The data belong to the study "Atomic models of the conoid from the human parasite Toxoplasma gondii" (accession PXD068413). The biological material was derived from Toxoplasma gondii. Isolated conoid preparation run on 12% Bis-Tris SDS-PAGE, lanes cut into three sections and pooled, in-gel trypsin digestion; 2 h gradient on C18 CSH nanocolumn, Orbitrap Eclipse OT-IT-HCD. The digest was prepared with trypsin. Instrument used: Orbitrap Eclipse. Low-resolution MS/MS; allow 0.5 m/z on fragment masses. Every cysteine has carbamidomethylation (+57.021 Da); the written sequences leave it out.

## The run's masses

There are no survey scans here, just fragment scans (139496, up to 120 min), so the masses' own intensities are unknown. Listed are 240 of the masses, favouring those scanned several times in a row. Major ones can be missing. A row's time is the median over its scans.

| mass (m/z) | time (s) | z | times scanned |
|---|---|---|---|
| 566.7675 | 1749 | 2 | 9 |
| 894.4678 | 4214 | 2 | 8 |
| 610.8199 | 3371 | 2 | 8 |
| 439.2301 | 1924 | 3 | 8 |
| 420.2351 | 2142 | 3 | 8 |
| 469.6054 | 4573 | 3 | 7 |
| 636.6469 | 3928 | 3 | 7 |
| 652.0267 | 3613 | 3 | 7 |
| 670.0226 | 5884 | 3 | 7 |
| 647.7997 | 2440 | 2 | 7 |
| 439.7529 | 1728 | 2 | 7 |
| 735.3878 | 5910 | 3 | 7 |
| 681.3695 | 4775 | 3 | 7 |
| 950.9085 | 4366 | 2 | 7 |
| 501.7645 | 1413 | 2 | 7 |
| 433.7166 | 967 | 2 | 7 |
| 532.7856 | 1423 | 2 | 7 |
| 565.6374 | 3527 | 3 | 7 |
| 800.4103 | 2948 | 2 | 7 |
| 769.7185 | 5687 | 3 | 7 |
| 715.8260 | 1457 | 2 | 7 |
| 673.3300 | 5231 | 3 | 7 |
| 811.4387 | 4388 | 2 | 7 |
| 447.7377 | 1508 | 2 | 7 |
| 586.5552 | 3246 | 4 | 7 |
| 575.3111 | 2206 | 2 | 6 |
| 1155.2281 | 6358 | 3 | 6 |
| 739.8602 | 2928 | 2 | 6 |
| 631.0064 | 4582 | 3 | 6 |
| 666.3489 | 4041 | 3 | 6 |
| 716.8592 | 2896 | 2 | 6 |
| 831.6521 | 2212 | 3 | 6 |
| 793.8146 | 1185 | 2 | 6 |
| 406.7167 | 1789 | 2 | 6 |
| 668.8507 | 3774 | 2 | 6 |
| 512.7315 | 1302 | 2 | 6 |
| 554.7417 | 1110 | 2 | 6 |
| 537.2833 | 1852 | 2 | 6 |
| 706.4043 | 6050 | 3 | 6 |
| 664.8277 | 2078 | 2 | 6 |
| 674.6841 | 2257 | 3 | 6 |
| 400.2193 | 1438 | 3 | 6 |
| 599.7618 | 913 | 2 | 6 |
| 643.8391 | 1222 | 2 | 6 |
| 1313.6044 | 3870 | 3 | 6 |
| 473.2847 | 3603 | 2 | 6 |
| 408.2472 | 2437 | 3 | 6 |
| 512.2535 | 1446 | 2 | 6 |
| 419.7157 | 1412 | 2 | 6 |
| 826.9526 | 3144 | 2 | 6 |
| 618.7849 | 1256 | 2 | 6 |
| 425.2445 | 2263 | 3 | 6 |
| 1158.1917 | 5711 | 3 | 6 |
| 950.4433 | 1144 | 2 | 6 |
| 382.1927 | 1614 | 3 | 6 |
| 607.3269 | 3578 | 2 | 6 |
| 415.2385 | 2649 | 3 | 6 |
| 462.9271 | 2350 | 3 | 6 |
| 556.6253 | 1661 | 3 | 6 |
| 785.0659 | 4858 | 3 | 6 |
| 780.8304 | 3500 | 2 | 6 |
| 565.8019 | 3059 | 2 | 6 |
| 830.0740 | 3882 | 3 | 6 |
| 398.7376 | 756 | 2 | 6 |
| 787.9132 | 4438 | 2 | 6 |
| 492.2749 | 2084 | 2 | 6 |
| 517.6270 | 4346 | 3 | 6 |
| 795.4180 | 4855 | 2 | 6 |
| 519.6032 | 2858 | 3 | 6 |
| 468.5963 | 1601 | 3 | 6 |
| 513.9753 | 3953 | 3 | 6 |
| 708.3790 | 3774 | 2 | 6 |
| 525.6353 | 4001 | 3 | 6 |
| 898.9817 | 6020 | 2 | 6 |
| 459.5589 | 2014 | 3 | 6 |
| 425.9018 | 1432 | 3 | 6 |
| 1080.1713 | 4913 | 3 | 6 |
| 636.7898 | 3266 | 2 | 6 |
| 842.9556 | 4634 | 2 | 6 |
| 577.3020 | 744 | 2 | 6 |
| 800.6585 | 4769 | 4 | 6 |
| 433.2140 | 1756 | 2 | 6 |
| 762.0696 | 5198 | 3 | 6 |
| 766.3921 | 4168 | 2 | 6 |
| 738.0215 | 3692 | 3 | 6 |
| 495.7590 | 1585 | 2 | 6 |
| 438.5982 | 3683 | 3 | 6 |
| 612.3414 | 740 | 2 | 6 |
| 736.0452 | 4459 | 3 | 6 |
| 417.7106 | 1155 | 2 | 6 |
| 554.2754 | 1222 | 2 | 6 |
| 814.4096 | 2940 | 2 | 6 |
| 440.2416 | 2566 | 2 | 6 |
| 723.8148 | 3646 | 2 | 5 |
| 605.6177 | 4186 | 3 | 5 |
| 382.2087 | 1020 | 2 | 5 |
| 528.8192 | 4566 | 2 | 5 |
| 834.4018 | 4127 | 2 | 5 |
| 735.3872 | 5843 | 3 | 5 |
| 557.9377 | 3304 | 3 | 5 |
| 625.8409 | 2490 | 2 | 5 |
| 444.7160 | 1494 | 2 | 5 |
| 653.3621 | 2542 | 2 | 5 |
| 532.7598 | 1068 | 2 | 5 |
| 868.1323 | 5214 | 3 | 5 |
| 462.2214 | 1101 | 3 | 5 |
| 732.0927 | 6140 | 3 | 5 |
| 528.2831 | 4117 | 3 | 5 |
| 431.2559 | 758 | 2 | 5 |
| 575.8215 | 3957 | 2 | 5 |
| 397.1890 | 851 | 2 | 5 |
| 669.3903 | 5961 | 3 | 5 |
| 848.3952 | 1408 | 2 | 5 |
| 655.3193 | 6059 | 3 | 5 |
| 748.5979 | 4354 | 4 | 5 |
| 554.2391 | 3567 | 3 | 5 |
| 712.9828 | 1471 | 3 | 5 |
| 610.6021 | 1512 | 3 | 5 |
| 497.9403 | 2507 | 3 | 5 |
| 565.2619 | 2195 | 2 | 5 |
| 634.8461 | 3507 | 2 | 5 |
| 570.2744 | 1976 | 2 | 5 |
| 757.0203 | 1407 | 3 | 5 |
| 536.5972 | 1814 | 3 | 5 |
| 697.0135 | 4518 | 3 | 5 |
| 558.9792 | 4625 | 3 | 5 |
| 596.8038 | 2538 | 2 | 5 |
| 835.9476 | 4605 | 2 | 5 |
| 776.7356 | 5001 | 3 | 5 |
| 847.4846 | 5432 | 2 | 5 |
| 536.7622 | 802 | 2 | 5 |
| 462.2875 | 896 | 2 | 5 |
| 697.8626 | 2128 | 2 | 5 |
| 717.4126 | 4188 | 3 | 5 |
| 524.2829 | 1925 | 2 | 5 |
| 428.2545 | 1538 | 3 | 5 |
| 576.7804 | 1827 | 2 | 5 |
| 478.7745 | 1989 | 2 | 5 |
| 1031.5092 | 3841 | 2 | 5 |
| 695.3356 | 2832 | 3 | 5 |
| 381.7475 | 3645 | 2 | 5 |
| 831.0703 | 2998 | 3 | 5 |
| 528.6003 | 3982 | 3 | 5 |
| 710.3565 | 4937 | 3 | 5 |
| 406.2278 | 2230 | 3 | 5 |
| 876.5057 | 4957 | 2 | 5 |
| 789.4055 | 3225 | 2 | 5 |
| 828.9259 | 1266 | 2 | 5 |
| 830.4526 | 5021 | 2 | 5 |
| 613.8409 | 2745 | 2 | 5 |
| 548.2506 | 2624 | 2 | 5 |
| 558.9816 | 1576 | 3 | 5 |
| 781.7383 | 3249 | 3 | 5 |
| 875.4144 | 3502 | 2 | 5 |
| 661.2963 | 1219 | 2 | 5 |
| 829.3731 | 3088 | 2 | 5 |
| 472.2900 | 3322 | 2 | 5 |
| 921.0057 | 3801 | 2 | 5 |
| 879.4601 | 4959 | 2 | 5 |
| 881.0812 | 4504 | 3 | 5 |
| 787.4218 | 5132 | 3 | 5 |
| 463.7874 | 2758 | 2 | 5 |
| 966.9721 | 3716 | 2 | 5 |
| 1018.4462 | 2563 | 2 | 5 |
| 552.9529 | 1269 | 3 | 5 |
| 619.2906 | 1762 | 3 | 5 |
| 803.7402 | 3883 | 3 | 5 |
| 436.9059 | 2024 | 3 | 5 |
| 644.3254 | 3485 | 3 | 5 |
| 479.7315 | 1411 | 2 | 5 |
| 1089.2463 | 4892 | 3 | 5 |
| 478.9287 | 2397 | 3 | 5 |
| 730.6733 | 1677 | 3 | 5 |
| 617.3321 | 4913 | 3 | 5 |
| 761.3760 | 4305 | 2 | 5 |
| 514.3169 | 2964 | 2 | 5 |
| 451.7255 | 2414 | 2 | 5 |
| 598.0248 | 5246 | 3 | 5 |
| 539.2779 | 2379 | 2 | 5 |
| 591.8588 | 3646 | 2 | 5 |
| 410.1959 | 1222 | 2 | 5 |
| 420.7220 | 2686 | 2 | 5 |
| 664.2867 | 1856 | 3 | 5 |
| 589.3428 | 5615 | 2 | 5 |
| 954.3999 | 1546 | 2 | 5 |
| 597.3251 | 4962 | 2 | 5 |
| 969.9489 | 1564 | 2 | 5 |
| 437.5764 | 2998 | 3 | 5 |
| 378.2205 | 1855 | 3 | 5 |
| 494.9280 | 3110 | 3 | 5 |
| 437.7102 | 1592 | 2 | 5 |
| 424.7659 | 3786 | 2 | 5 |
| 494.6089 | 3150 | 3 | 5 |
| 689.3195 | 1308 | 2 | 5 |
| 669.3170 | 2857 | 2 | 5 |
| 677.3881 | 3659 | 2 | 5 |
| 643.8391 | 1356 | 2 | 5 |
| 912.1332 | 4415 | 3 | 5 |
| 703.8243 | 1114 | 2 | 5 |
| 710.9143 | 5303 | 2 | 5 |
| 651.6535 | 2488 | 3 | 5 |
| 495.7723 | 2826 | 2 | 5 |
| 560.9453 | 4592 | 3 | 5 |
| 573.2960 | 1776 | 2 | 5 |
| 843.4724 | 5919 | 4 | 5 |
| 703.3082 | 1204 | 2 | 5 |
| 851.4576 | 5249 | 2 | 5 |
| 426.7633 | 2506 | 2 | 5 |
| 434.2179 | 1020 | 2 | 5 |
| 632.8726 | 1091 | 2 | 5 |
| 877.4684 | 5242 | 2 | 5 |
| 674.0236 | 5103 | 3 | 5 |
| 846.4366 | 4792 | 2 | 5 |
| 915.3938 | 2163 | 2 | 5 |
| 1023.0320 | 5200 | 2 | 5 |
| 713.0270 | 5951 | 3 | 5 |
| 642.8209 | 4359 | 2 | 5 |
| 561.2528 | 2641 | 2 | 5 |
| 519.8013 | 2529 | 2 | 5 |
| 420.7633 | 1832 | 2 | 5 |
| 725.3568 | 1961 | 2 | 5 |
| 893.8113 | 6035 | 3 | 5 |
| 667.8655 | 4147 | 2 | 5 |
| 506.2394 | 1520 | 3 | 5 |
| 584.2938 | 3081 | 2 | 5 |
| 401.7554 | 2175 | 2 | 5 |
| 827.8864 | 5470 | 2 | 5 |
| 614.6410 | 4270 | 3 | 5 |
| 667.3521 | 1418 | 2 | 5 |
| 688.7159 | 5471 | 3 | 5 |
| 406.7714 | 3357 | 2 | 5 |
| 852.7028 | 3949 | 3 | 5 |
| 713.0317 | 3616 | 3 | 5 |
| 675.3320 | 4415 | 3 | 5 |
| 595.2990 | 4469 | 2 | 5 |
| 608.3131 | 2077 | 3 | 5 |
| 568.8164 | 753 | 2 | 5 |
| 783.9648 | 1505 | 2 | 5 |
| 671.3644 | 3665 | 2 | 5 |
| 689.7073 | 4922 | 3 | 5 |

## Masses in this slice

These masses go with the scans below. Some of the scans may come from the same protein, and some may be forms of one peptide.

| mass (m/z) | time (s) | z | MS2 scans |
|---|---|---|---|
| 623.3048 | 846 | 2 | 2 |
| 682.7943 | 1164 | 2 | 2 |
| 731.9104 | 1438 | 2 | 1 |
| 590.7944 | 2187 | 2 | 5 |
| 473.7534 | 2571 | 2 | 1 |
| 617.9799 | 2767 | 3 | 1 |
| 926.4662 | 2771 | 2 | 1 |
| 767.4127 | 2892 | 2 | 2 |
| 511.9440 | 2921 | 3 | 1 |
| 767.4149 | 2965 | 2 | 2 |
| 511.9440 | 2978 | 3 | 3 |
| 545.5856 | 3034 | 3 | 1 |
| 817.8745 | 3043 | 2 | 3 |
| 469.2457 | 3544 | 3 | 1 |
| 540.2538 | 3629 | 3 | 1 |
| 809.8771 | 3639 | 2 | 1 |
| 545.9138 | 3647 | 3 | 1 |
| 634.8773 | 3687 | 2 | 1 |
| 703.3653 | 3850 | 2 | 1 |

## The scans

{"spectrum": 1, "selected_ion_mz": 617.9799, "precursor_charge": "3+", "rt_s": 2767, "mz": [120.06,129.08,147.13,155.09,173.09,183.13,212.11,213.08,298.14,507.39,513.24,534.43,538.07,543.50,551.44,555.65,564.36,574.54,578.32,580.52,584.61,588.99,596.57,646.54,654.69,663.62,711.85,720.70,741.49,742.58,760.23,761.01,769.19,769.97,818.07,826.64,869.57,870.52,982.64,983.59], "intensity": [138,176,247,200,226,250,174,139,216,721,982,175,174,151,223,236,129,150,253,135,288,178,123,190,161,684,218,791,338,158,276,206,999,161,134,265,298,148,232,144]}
What each peak is: 147.13: y1 | 507.39: y4 | 578.32: y5 | 741.49: y6 | 869.57: y7 | 982.64: y8 | 584.61: y10^2 | 663.62: y12^2 | 720.70: y13^2 | 769.19: y14^2 | 513.24: y14^3 | 826.64: y15^2 | 551.44: y15^3 | 183.13: b2-H2O | 298.14: b3-H2O | 173.09: a2 | 120.06: immonium F | 742.58: y6 iso1
Proposed sequence: EADPNGTGKIQYANFVK (99%)
From: Calmodulin (TGME49_269442, A0A125YUL9)

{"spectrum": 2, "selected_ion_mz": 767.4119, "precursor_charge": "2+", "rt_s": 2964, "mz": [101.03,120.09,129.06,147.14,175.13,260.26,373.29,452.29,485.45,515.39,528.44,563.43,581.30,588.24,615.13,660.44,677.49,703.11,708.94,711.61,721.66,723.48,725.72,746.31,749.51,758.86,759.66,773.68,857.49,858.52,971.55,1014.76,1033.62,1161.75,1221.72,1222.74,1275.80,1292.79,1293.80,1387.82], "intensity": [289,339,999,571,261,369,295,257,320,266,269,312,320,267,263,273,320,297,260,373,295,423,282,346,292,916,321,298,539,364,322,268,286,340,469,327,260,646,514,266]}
What each peak is: 147.14: y1 | 260.26: y2 | 373.29: y3 | 857.49: y7 | 971.55: y8 | 1221.72: y10 | 1292.79: y11 | 563.43: b5 | 677.49: b6 | 452.29: b8^2 | 1161.75: b10 | 581.30: b10^2 | 1387.82: b12 | 660.44: b6-NH3 | 758.86: precursor-H2O^2 | 858.52: y7 iso1 | 1222.74: y10 iso1 | 1293.80: y11 iso1
Proposed sequence: KLASYNPEEELIK (99%)
From: Calmodulin (TGME49_269442, A0A125YUL9)

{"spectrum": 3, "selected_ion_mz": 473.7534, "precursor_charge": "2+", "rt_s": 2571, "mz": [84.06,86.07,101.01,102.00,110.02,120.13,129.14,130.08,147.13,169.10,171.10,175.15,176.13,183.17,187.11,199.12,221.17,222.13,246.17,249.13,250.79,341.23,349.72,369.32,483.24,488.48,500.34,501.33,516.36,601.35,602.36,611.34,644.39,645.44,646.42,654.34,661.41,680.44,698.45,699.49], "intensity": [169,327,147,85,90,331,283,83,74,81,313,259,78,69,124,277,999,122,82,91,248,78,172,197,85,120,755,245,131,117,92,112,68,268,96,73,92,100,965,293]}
What each peak is: 175.15: y1 | 500.34: y4 | 250.79: y4^2 | 601.35: y5 | 698.45: y6 | 349.72: y6^2 | 249.13: b2 | 483.24: y4-NH3 | 680.44: y6-H2O | 221.17: a2 | 86.07: immonium L/I | 120.13: immonium F | 501.33: y4 iso1 | 699.49: y6 iso1
Proposed sequence: TFPTPLDR (80%)
From: CRAL/TRIO domain-containing protein (TGRH88_002040, A0A7J6KF14), if the peptide is right

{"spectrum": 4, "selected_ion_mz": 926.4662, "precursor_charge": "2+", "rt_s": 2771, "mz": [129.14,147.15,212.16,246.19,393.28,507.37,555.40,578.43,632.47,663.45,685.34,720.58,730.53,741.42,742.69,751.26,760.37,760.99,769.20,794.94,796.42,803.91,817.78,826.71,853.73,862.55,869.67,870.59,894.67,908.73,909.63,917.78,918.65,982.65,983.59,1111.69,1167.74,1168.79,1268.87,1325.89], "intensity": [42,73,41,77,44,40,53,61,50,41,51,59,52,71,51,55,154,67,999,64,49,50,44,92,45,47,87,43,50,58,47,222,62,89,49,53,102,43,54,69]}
The same neutral mass as scan 1, at another charge and at about the same time. Recurring here: that scan's y5, y6, y7, y8, y12^2, y13^2, y14^2 and y15^2.
What each peak is: 147.15: y1 | 246.19: y2 | 393.28: y3 | 507.37: y4 | 578.43: y5 | 741.42: y6 | 869.67: y7 | 982.65: y8 | 1167.74: y10 | 1268.87: y11 | 1325.89: y12 | 663.45: y12^2 | 720.58: y13^2 | 769.20: y14^2 | 826.71: y15^2 | 685.34: b7 | 1111.69: b11 | 129.14: y1-H2O | 760.37: y14-H2O^2 or y14-NH3^2 | 917.78: precursor-H2O^2 | 1168.79: y10 iso1
Proposed sequence: EADPNGTGKIQYANFVK (99%)
From: Calmodulin (TGME49_269442, A0A125YUL9)

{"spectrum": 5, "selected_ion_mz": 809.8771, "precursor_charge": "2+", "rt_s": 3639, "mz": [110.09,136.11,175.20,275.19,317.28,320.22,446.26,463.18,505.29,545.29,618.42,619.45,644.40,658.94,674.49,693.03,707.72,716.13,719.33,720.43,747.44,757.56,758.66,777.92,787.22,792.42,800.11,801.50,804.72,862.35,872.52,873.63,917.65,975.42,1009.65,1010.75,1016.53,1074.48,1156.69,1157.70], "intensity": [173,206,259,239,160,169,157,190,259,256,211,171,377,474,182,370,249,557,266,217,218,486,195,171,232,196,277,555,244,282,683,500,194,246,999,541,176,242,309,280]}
What each peak is: 175.20: y1 | 317.28: y3 | 446.26: y4 | 545.29: y5 | 644.40: y6 | 757.56: y7 | 872.52: y8 | 1009.65: y9 | 505.29: y9^2 | 1156.69: y10 | 658.94: y11^2 | 716.13: y12^2 | 463.18: b4 | 747.44: b6 | 862.35: b7 | 975.42: b8 | 1074.48: b9 | 275.19: a3 | 719.33: a6 | 110.09: immonium H | 758.66: y7 iso1 | 1010.75: y9 iso1 | 1157.70: y10 iso1
Proposed sequence: GMNCFHDLVVEAAR (99%)
From: CRAL/TRIO domain-containing protein (TGRH88_002040, A0A7J6KF14)

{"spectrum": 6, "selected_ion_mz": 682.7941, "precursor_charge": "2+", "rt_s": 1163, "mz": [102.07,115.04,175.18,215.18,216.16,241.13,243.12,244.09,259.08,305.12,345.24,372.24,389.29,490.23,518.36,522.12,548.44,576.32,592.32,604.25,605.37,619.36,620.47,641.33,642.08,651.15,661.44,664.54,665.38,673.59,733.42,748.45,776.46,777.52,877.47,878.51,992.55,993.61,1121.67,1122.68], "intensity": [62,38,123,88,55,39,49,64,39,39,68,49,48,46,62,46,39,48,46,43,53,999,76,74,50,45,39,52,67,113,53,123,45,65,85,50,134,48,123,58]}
What each peak is: 175.18: y1 | 389.29: y3 | 518.36: y4 | 619.36: y5 | 748.45: y6 | 877.47: y7 | 992.55: y8 | 1121.67: y9 | 115.04: b2 | 244.09: b3 | 372.24: y3-NH3 | 345.24: a4 | 673.59: precursor-H2O^2 | 620.47: y5 iso1 | 878.51: y7 iso1 | 993.61: y8 iso1 | 1122.68: y9 iso1
Proposed sequence: GGEEDEETETLR (99%)
From: CRAL/TRIO domain-containing protein (TGRH88_002040, A0A7J6KF14)

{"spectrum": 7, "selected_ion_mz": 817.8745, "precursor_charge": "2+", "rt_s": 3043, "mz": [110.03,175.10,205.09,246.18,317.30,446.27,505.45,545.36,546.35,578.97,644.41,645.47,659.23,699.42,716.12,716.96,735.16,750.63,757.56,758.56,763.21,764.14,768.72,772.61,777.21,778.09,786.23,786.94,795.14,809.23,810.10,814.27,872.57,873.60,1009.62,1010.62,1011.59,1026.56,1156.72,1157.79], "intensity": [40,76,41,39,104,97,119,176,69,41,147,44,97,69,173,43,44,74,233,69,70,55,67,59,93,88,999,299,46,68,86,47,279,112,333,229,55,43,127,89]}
Against scan 5, the neutral mass is about 15.99 Da heavier. Shared peaks include scan 5's y6, y7, y8, y9, y9^2, y10, y11^2 and y12^2. Moved by the same mass: scan 5's b6 to 763.21.
What each peak is: 175.10: y1 | 246.18: y2 | 317.30: y3 | 446.27: y4 | 545.36: y5 | 644.41: y6 | 757.56: y7 | 872.57: y8 | 1009.62: y9 | 505.45: y9^2 | 1156.72: y10 | 578.97: y10^2 | 659.23: y11^2 | 716.12: y12^2 | 205.09: b2 | 763.21: b6 | 110.03: immonium H | 546.35: y5 iso1 | 645.47: y6 iso1 | 758.56: y7 iso1 | 873.60: y8 iso1 | 1010.62: y9 iso1 | 1157.79: y10 iso1
Proposed sequence: GM[Oxidation]NCFHDLVVEAAR (99%)
From: CRAL/TRIO domain-containing protein (TGRH88_002040, A0A7J6KF14)

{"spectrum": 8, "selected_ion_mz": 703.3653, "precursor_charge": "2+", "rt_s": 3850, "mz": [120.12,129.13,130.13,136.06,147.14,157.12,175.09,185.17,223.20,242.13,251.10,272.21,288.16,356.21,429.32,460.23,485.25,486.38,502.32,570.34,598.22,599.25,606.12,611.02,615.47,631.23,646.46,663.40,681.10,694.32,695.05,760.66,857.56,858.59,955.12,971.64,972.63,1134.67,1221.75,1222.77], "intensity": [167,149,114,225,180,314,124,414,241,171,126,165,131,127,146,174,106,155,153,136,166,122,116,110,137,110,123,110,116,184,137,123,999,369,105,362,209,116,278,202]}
Compared with scan 2, the neutral mass is about 128.09 Da lighter. Recurring here: scan 2's y1, y7, y8 and y10.
What each peak is: 147.14: y1 | 502.32: y4 | 857.56: y7 | 429.32: y7^2 | 971.64: y8 | 486.38: y8^2 | 1134.67: y9 | 1221.75: y10 | 185.17: b2 | 272.21: b3 | 646.46: b6 | 129.13: y1-H2O | 356.21: y3-NH3 | 485.25: y4-NH3 | 157.12: a2 | 694.32: precursor-H2O^2 | 136.06: immonium Y | 858.59: y7 iso1 | 972.63: y8 iso1 | 1222.77: y10 iso1
Proposed sequence: LASYNPEEELIK (99%)
From: Calmodulin (TGME49_269442, A0A125YUL9)

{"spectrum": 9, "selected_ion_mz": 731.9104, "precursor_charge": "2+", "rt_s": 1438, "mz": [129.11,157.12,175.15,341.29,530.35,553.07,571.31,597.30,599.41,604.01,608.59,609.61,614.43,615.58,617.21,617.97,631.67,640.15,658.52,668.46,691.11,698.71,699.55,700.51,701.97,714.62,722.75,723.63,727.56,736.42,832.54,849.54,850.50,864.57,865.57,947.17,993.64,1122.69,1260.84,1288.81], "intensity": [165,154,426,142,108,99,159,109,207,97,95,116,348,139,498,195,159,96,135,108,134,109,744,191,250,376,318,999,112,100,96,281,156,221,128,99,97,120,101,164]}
What each peak is: 175.15: y1 | 614.43: y6 | 727.56: y7 | 864.57: y8 | 993.64: y9 | 1122.69: y10 | 640.15: y11^2 | 341.29: b3 | 599.41: b5 | 736.42: b6 | 849.54: b7 | 530.35: b9^2 | 609.61: b11^2 | 1288.81: b12 | 553.07: y10-H2O^2 | 832.54: b7-NH3 | 571.31: a5 | 157.12: a2 or y1-H2O | 1260.84: y11-H2O or a12 | 722.75: precursor-H2O^2 | 615.58: y6 iso1 | 850.50: b7 iso1 | 865.57: y8 iso1
Proposed sequence: AIREEHLPLSAAR (99%)
From: CRAL/TRIO domain-containing protein (TGRH88_002040, A0A7J6KF14)

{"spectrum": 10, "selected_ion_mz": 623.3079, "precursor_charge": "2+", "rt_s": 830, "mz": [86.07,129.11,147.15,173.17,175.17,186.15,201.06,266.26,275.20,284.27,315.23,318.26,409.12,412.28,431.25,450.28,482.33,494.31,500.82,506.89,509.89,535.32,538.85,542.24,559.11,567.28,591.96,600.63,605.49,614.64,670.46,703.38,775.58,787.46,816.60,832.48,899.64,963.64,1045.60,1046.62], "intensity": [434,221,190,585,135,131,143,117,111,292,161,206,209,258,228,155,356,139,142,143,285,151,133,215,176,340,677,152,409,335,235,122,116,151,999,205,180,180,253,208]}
What each peak is: 147.15: y1 | 703.38: y6 | 832.48: y7 | 1045.60: y9 | 201.06: b2 | 315.23: b3 | 129.11: y1-H2O | 173.17: a2 | 614.64: precursor-H2O^2 | 1046.62: y9 iso1
Proposed sequence: TVNVENQANEK (80%)
From: Transmembrane protein (TGME49_258462, S8F3Y2), if the peptide is right

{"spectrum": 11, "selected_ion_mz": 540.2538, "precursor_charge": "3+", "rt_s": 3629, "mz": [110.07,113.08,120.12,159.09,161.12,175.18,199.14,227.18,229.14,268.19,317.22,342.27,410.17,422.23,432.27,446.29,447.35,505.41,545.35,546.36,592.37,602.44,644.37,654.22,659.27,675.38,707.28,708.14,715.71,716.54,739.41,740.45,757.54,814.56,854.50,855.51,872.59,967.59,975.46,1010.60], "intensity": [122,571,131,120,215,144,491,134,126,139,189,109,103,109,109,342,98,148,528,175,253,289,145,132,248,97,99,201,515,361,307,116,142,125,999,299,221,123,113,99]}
The same neutral mass as scan 5, at another charge and at about the same time. Recurring here: that scan's y4, y5, y6, y7, y8, y9^2, y11^2 and y12^2.
What each peak is: 175.18: y1 | 317.22: y3 | 159.09: y3^2 | 446.29: y4 | 545.35: y5 | 644.37: y6 | 757.54: y7 | 872.59: y8 | 505.41: y9^2 | 659.27: y11^2 | 715.71: y12^2 | 975.46: b8 | 229.14: y2-NH3 | 161.12: a2 | 110.07: immonium H | 120.12: immonium F | 447.35: y4 iso1 | 546.36: y5 iso1
Proposed sequence: GMNCFHDLVVEAAR (99%)
From: CRAL/TRIO domain-containing protein (TGRH88_002040, A0A7J6KF14)

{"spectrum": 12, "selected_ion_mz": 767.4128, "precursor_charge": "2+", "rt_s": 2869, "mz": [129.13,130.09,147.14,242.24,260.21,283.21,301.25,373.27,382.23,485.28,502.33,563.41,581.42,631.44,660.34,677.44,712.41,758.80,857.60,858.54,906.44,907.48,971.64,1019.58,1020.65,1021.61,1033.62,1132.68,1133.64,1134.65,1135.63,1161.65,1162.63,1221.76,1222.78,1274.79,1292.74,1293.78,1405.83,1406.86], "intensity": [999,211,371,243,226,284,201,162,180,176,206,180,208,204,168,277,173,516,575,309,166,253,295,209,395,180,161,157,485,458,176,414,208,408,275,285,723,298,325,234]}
Same precursor as scan 2, but 2 min earlier. Shared peaks include scan 2's b10^2, y1, y2, y3, y7, y8, y10 and y11.
What each peak is: 147.14: y1 | 260.21: y2 | 373.27: y3 | 502.33: y4 | 631.44: y5 | 857.60: y7 | 971.64: y8 | 1134.65: y9 | 1221.76: y10 | 1292.74: y11 | 1405.83: y12 | 242.24: b2 | 563.41: b5 | 677.44: b6 | 1161.65: b10 | 581.42: b10^2 | 1274.79: b11 | 129.13: y1-H2O | 382.23: b4-H2O | 660.34: b6-NH3 | 758.80: precursor-H2O^2 | 858.54: y7 iso1 | 1135.63: y9 iso1 | 1162.63: b10 iso1 | 1222.78: y10 iso1 | 1293.78: y11 iso1 | 1406.86: y12 iso1
Proposed sequence: KLASYNPEEELIK (99%)
From: Calmodulin (TGME49_269442, A0A125YUL9)

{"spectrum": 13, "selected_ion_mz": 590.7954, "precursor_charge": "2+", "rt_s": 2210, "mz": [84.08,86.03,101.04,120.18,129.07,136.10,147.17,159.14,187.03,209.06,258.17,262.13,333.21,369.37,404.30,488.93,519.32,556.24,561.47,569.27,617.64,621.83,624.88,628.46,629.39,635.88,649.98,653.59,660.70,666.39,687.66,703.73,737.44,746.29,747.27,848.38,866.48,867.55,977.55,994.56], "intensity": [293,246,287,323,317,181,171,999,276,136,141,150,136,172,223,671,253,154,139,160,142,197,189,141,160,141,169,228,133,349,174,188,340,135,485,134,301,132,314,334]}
What each peak is: 147.17: y1 | 333.21: y3 | 404.30: y4 | 519.32: y5 | 666.39: y6 | 737.44: y7 | 369.37: y7^2 | 866.48: y8 | 994.56: y9 | 187.03: b2 | 848.38: b8 | 129.07: y1-H2O | 488.93: y9-H2O^2 | 159.14: a2 | 120.18: immonium F | 867.55: y8 iso1
Proposed sequence: SVQEAFDASVK (99%)
From: CRAL/TRIO domain-containing protein (TGRH88_002040, A0A7J6KF14)

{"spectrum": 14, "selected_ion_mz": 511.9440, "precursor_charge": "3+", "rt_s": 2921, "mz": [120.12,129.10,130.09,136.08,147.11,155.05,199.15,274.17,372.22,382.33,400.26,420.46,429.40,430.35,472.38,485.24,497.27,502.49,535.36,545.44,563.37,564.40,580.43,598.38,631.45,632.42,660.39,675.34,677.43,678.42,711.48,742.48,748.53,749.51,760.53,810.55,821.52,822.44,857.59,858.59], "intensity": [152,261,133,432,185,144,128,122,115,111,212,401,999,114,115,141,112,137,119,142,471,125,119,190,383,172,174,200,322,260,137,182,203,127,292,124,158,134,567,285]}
The same neutral mass as scan 12, at another charge. The peaks in common include scan 12's b5, b6, y1, y4, y5 and y7.
What each peak is: 147.11: y1 | 502.49: y4 | 631.45: y5 | 760.53: y6 | 857.59: y7 | 429.40: y7^2 | 400.26: b4 | 563.37: b5 | 677.43: b6 | 129.10: y1-H2O | 420.46: y7-H2O^2 | 382.33: b4-H2O | 545.44: b5-H2O | 535.36: a5 | 136.08: immonium Y | 564.40: b5 iso1 | 632.42: y5 iso1 | 858.59: y7 iso1
Proposed sequence: KLASYNPEEELIK (99%)
From: Calmodulin (TGME49_269442, A0A125YUL9)

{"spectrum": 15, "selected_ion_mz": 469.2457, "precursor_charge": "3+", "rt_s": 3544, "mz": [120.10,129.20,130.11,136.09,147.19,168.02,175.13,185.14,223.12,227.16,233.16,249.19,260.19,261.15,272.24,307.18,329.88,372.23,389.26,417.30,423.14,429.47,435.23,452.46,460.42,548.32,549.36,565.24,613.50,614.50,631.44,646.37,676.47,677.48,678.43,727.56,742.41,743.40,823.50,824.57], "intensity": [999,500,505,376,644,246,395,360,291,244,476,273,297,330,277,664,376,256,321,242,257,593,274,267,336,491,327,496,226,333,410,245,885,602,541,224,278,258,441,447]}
Same neutral mass as scan 8, at another charge, but 5 min earlier. The peaks in common include scan 8's b2, b3, b6, y1 and y7^2.
What each peak is: 147.19: y1 | 260.19: y2 | 631.44: y5 | 429.47: y7^2 | 185.14: b2 | 272.24: b3 | 435.23: b4 | 646.37: b6 | 129.20: y1-H2O | 613.50: y5-H2O | 417.30: b4-H2O | 136.09: immonium Y
Proposed sequence: LASYNPEEELIK (99%)
From: Calmodulin (TGME49_269442, A0A125YUL9)

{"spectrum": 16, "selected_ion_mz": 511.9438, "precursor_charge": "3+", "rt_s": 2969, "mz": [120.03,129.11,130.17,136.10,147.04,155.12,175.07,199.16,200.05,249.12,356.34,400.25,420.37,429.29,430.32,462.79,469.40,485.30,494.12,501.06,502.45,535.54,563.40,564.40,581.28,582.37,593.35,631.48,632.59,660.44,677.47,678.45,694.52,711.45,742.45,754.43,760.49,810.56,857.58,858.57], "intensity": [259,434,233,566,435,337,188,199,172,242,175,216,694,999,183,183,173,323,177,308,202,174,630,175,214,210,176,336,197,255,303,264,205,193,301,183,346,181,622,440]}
Same neutral mass as scan 2, at another charge and at about the same time. Recurring here: that scan's b5, b6, b10^2, y1 and y7.
What each peak is: 147.04: y1 | 502.45: y4 | 631.48: y5 | 760.49: y6 | 857.58: y7 | 429.29: y7^2 | 400.25: b4 | 563.40: b5 | 677.47: b6 | 581.28: b10^2 | 129.11: y1-H2O | 356.34: y3-NH3 | 660.44: b6-NH3 | 694.52: b12^2 or y12-H2O^2 | 136.10: immonium Y | 564.40: b5 iso1 | 858.57: y7 iso1
Proposed sequence: KLASYNPEEELIK (99%)
From: Calmodulin (TGME49_269442, A0A125YUL9)

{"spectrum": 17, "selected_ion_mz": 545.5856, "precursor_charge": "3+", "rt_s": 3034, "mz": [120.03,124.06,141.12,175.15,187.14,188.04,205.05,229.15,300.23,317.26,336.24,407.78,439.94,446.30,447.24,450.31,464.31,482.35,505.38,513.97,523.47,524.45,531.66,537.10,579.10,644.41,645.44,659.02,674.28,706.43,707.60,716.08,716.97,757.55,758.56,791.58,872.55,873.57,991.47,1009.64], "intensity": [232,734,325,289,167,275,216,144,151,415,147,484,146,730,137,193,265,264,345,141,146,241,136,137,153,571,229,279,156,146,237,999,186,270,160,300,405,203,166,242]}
The same neutral mass as scan 7, in a different charge state and at about the same time. The peaks in common include scan 7's y6, y7, y8, y9, y9^2, y10^2, y11^2 and y12^2.
What each peak is: 175.15: y1 | 317.26: y3 | 446.30: y4 | 644.41: y6 | 757.55: y7 | 872.55: y8 | 1009.64: y9 | 505.38: y9^2 | 579.10: y10^2 | 659.02: y11^2 | 716.08: y12^2 | 205.05: b2 | 991.47: b8 | 229.15: y2-NH3 | 300.23: y3-NH3 | 187.14: b2-H2O | 439.94: b7^2 or y11^3 | 120.03: immonium F | 447.24: y4 iso1 | 645.44: y6 iso1 | 758.56: y7 iso1 | 873.57: y8 iso1
Proposed sequence: GM[Oxidation]NCFHDLVVEAAR (99%)
From: CRAL/TRIO domain-containing protein (TGRH88_002040, A0A7J6KF14)

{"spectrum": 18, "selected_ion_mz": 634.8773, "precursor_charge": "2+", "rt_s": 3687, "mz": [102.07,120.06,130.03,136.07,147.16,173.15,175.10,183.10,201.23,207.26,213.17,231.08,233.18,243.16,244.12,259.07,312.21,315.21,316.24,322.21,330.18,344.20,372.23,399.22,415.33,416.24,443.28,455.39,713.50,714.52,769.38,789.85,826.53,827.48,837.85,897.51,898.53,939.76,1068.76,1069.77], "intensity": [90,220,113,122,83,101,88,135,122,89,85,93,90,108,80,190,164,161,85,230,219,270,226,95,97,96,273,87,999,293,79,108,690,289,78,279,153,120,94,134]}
What each peak is: 147.16: y1 | 315.21: y3 | 416.24: y4 | 713.50: y7 | 826.53: y8 | 939.76: y9 | 1068.76: y10 | 201.23: b2 | 330.18: b3 | 443.28: b4 | 130.03: y1-NH3 | 399.22: y4-NH3 | 183.10: b2-H2O | 312.21: b3-H2O | 173.15: a2 | 415.33: a4 | 714.52: y7 iso1 | 827.48: y8 iso1
Proposed sequence: VTELIPLSTPAK (99%)
From: Transmembrane protein (TGME49_258462, S8F3Y2)

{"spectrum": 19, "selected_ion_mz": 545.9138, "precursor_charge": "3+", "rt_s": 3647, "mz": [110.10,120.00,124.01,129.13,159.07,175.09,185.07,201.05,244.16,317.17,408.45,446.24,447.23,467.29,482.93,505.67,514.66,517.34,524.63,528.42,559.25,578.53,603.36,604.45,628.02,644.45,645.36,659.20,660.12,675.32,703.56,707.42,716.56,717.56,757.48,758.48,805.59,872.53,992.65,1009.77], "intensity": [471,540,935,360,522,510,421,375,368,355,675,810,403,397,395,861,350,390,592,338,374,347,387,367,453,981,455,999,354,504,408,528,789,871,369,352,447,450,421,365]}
Relative to scan 17, this peptide measures about 0.98 Da heavier. The peaks in common include that scan's y3, y4, y6, y7, y8, y9^2, y11^2 and y12^2.
What each peak is: 175.09: y1 | 317.17: y3 | 446.24: y4 | 644.45: y6 | 757.48: y7 | 872.53: y8 | 505.67: y9^2 | 659.20: y11^2 | 716.56: y12^2 | 110.10: immonium H | 120.00: immonium F | 645.36: y6 iso1
Proposed sequence: GM[Oxidation]N[Deamidated]CFHDLVVEAAR (98%)
From: CRAL/TRIO domain-containing protein (TGRH88_002040, A0A7J6KF14)

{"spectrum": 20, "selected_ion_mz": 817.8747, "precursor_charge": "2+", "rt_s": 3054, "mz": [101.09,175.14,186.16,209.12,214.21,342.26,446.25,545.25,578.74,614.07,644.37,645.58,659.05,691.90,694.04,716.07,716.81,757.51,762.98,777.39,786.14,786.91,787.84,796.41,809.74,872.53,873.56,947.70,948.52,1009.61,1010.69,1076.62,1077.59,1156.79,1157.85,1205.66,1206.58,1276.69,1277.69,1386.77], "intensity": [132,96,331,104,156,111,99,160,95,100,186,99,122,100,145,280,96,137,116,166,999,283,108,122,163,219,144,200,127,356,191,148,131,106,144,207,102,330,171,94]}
The same neutral mass as scan 17, at another charge and at about the same time. Shared peaks include that scan's y1, y4, y6, y7, y8, y9, y11^2 and y12^2.
What each peak is: 175.14: y1 | 446.25: y4 | 545.25: y5 | 644.37: y6 | 757.51: y7 | 872.53: y8 | 1009.61: y9 | 1156.79: y10 | 659.05: y11^2 | 716.07: y12^2 | 873.56: y8 iso1 | 1010.69: y9 iso1
Proposed sequence: GM[Oxidation]NCFHDLVVEAAR (99%)
From: CRAL/TRIO domain-containing protein (TGRH88_002040, A0A7J6KF14)

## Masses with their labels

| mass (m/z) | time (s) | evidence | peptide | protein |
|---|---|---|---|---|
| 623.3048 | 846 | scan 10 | TVNVENQANEK (uncertain) | Transmembrane protein (S8F3Y2), if the peptide is right |
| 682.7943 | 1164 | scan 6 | GGEEDEETETLR | CRAL/TRIO domain-containing protein (A0A7J6KF14) |
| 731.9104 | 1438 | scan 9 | AIREEHLPLSAAR | CRAL/TRIO domain-containing protein (A0A7J6KF14) |
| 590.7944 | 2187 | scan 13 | SVQEAFDASVK | CRAL/TRIO domain-containing protein (A0A7J6KF14) |
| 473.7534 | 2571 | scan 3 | TFPTPLDR (uncertain) | CRAL/TRIO domain-containing protein (A0A7J6KF14), if the peptide is right |
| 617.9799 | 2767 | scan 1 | EADPNGTGKIQYANFVK | Calmodulin (A0A125YUL9) |
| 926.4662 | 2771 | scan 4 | EADPNGTGKIQYANFVK | Calmodulin (A0A125YUL9) |
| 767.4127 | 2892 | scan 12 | KLASYNPEEELIK | Calmodulin (A0A125YUL9) |
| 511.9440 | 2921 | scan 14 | KLASYNPEEELIK | Calmodulin (A0A125YUL9) |
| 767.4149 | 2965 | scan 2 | KLASYNPEEELIK | Calmodulin (A0A125YUL9) |
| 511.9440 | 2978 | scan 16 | KLASYNPEEELIK | Calmodulin (A0A125YUL9) |
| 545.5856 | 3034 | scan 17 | GM[Oxidation]NCFHDLVVEAAR | CRAL/TRIO domain-containing protein (A0A7J6KF14) |
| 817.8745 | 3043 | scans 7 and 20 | GM[Oxidation]NCFHDLVVEAAR | CRAL/TRIO domain-containing protein (A0A7J6KF14) |
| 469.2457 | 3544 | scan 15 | LASYNPEEELIK | Calmodulin (A0A125YUL9) |
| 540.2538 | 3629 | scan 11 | GMNCFHDLVVEAAR | CRAL/TRIO domain-containing protein (A0A7J6KF14) |
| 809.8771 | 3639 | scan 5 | GMNCFHDLVVEAAR | CRAL/TRIO domain-containing protein (A0A7J6KF14) |
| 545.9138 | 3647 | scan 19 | GM[Oxidation]N[Deamidated]CFHDLVVEAAR | CRAL/TRIO domain-containing protein (A0A7J6KF14) |
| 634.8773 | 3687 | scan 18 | VTELIPLSTPAK | Transmembrane protein (S8F3Y2) |
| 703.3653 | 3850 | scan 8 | LASYNPEEELIK | Calmodulin (A0A125YUL9) |

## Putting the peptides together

- Scans 1, 2, 4, 8, 12, 14, 15 and 16: 3 peptides of Calmodulin (TGME49_269442, A0A125YUL9). These scans cover residues 15-27 and 67-83 of its 87 residues.
- Scans 5, 6, 7, 9, 11, 13, 17, 19 and 20: 4 peptides of CRAL/TRIO domain-containing protein (TGRH88_002040, A0A7J6KF14). These scans cover residues 657-668, 688-701 and 812-835 of its 883 residues. Scan 3 may belong here too.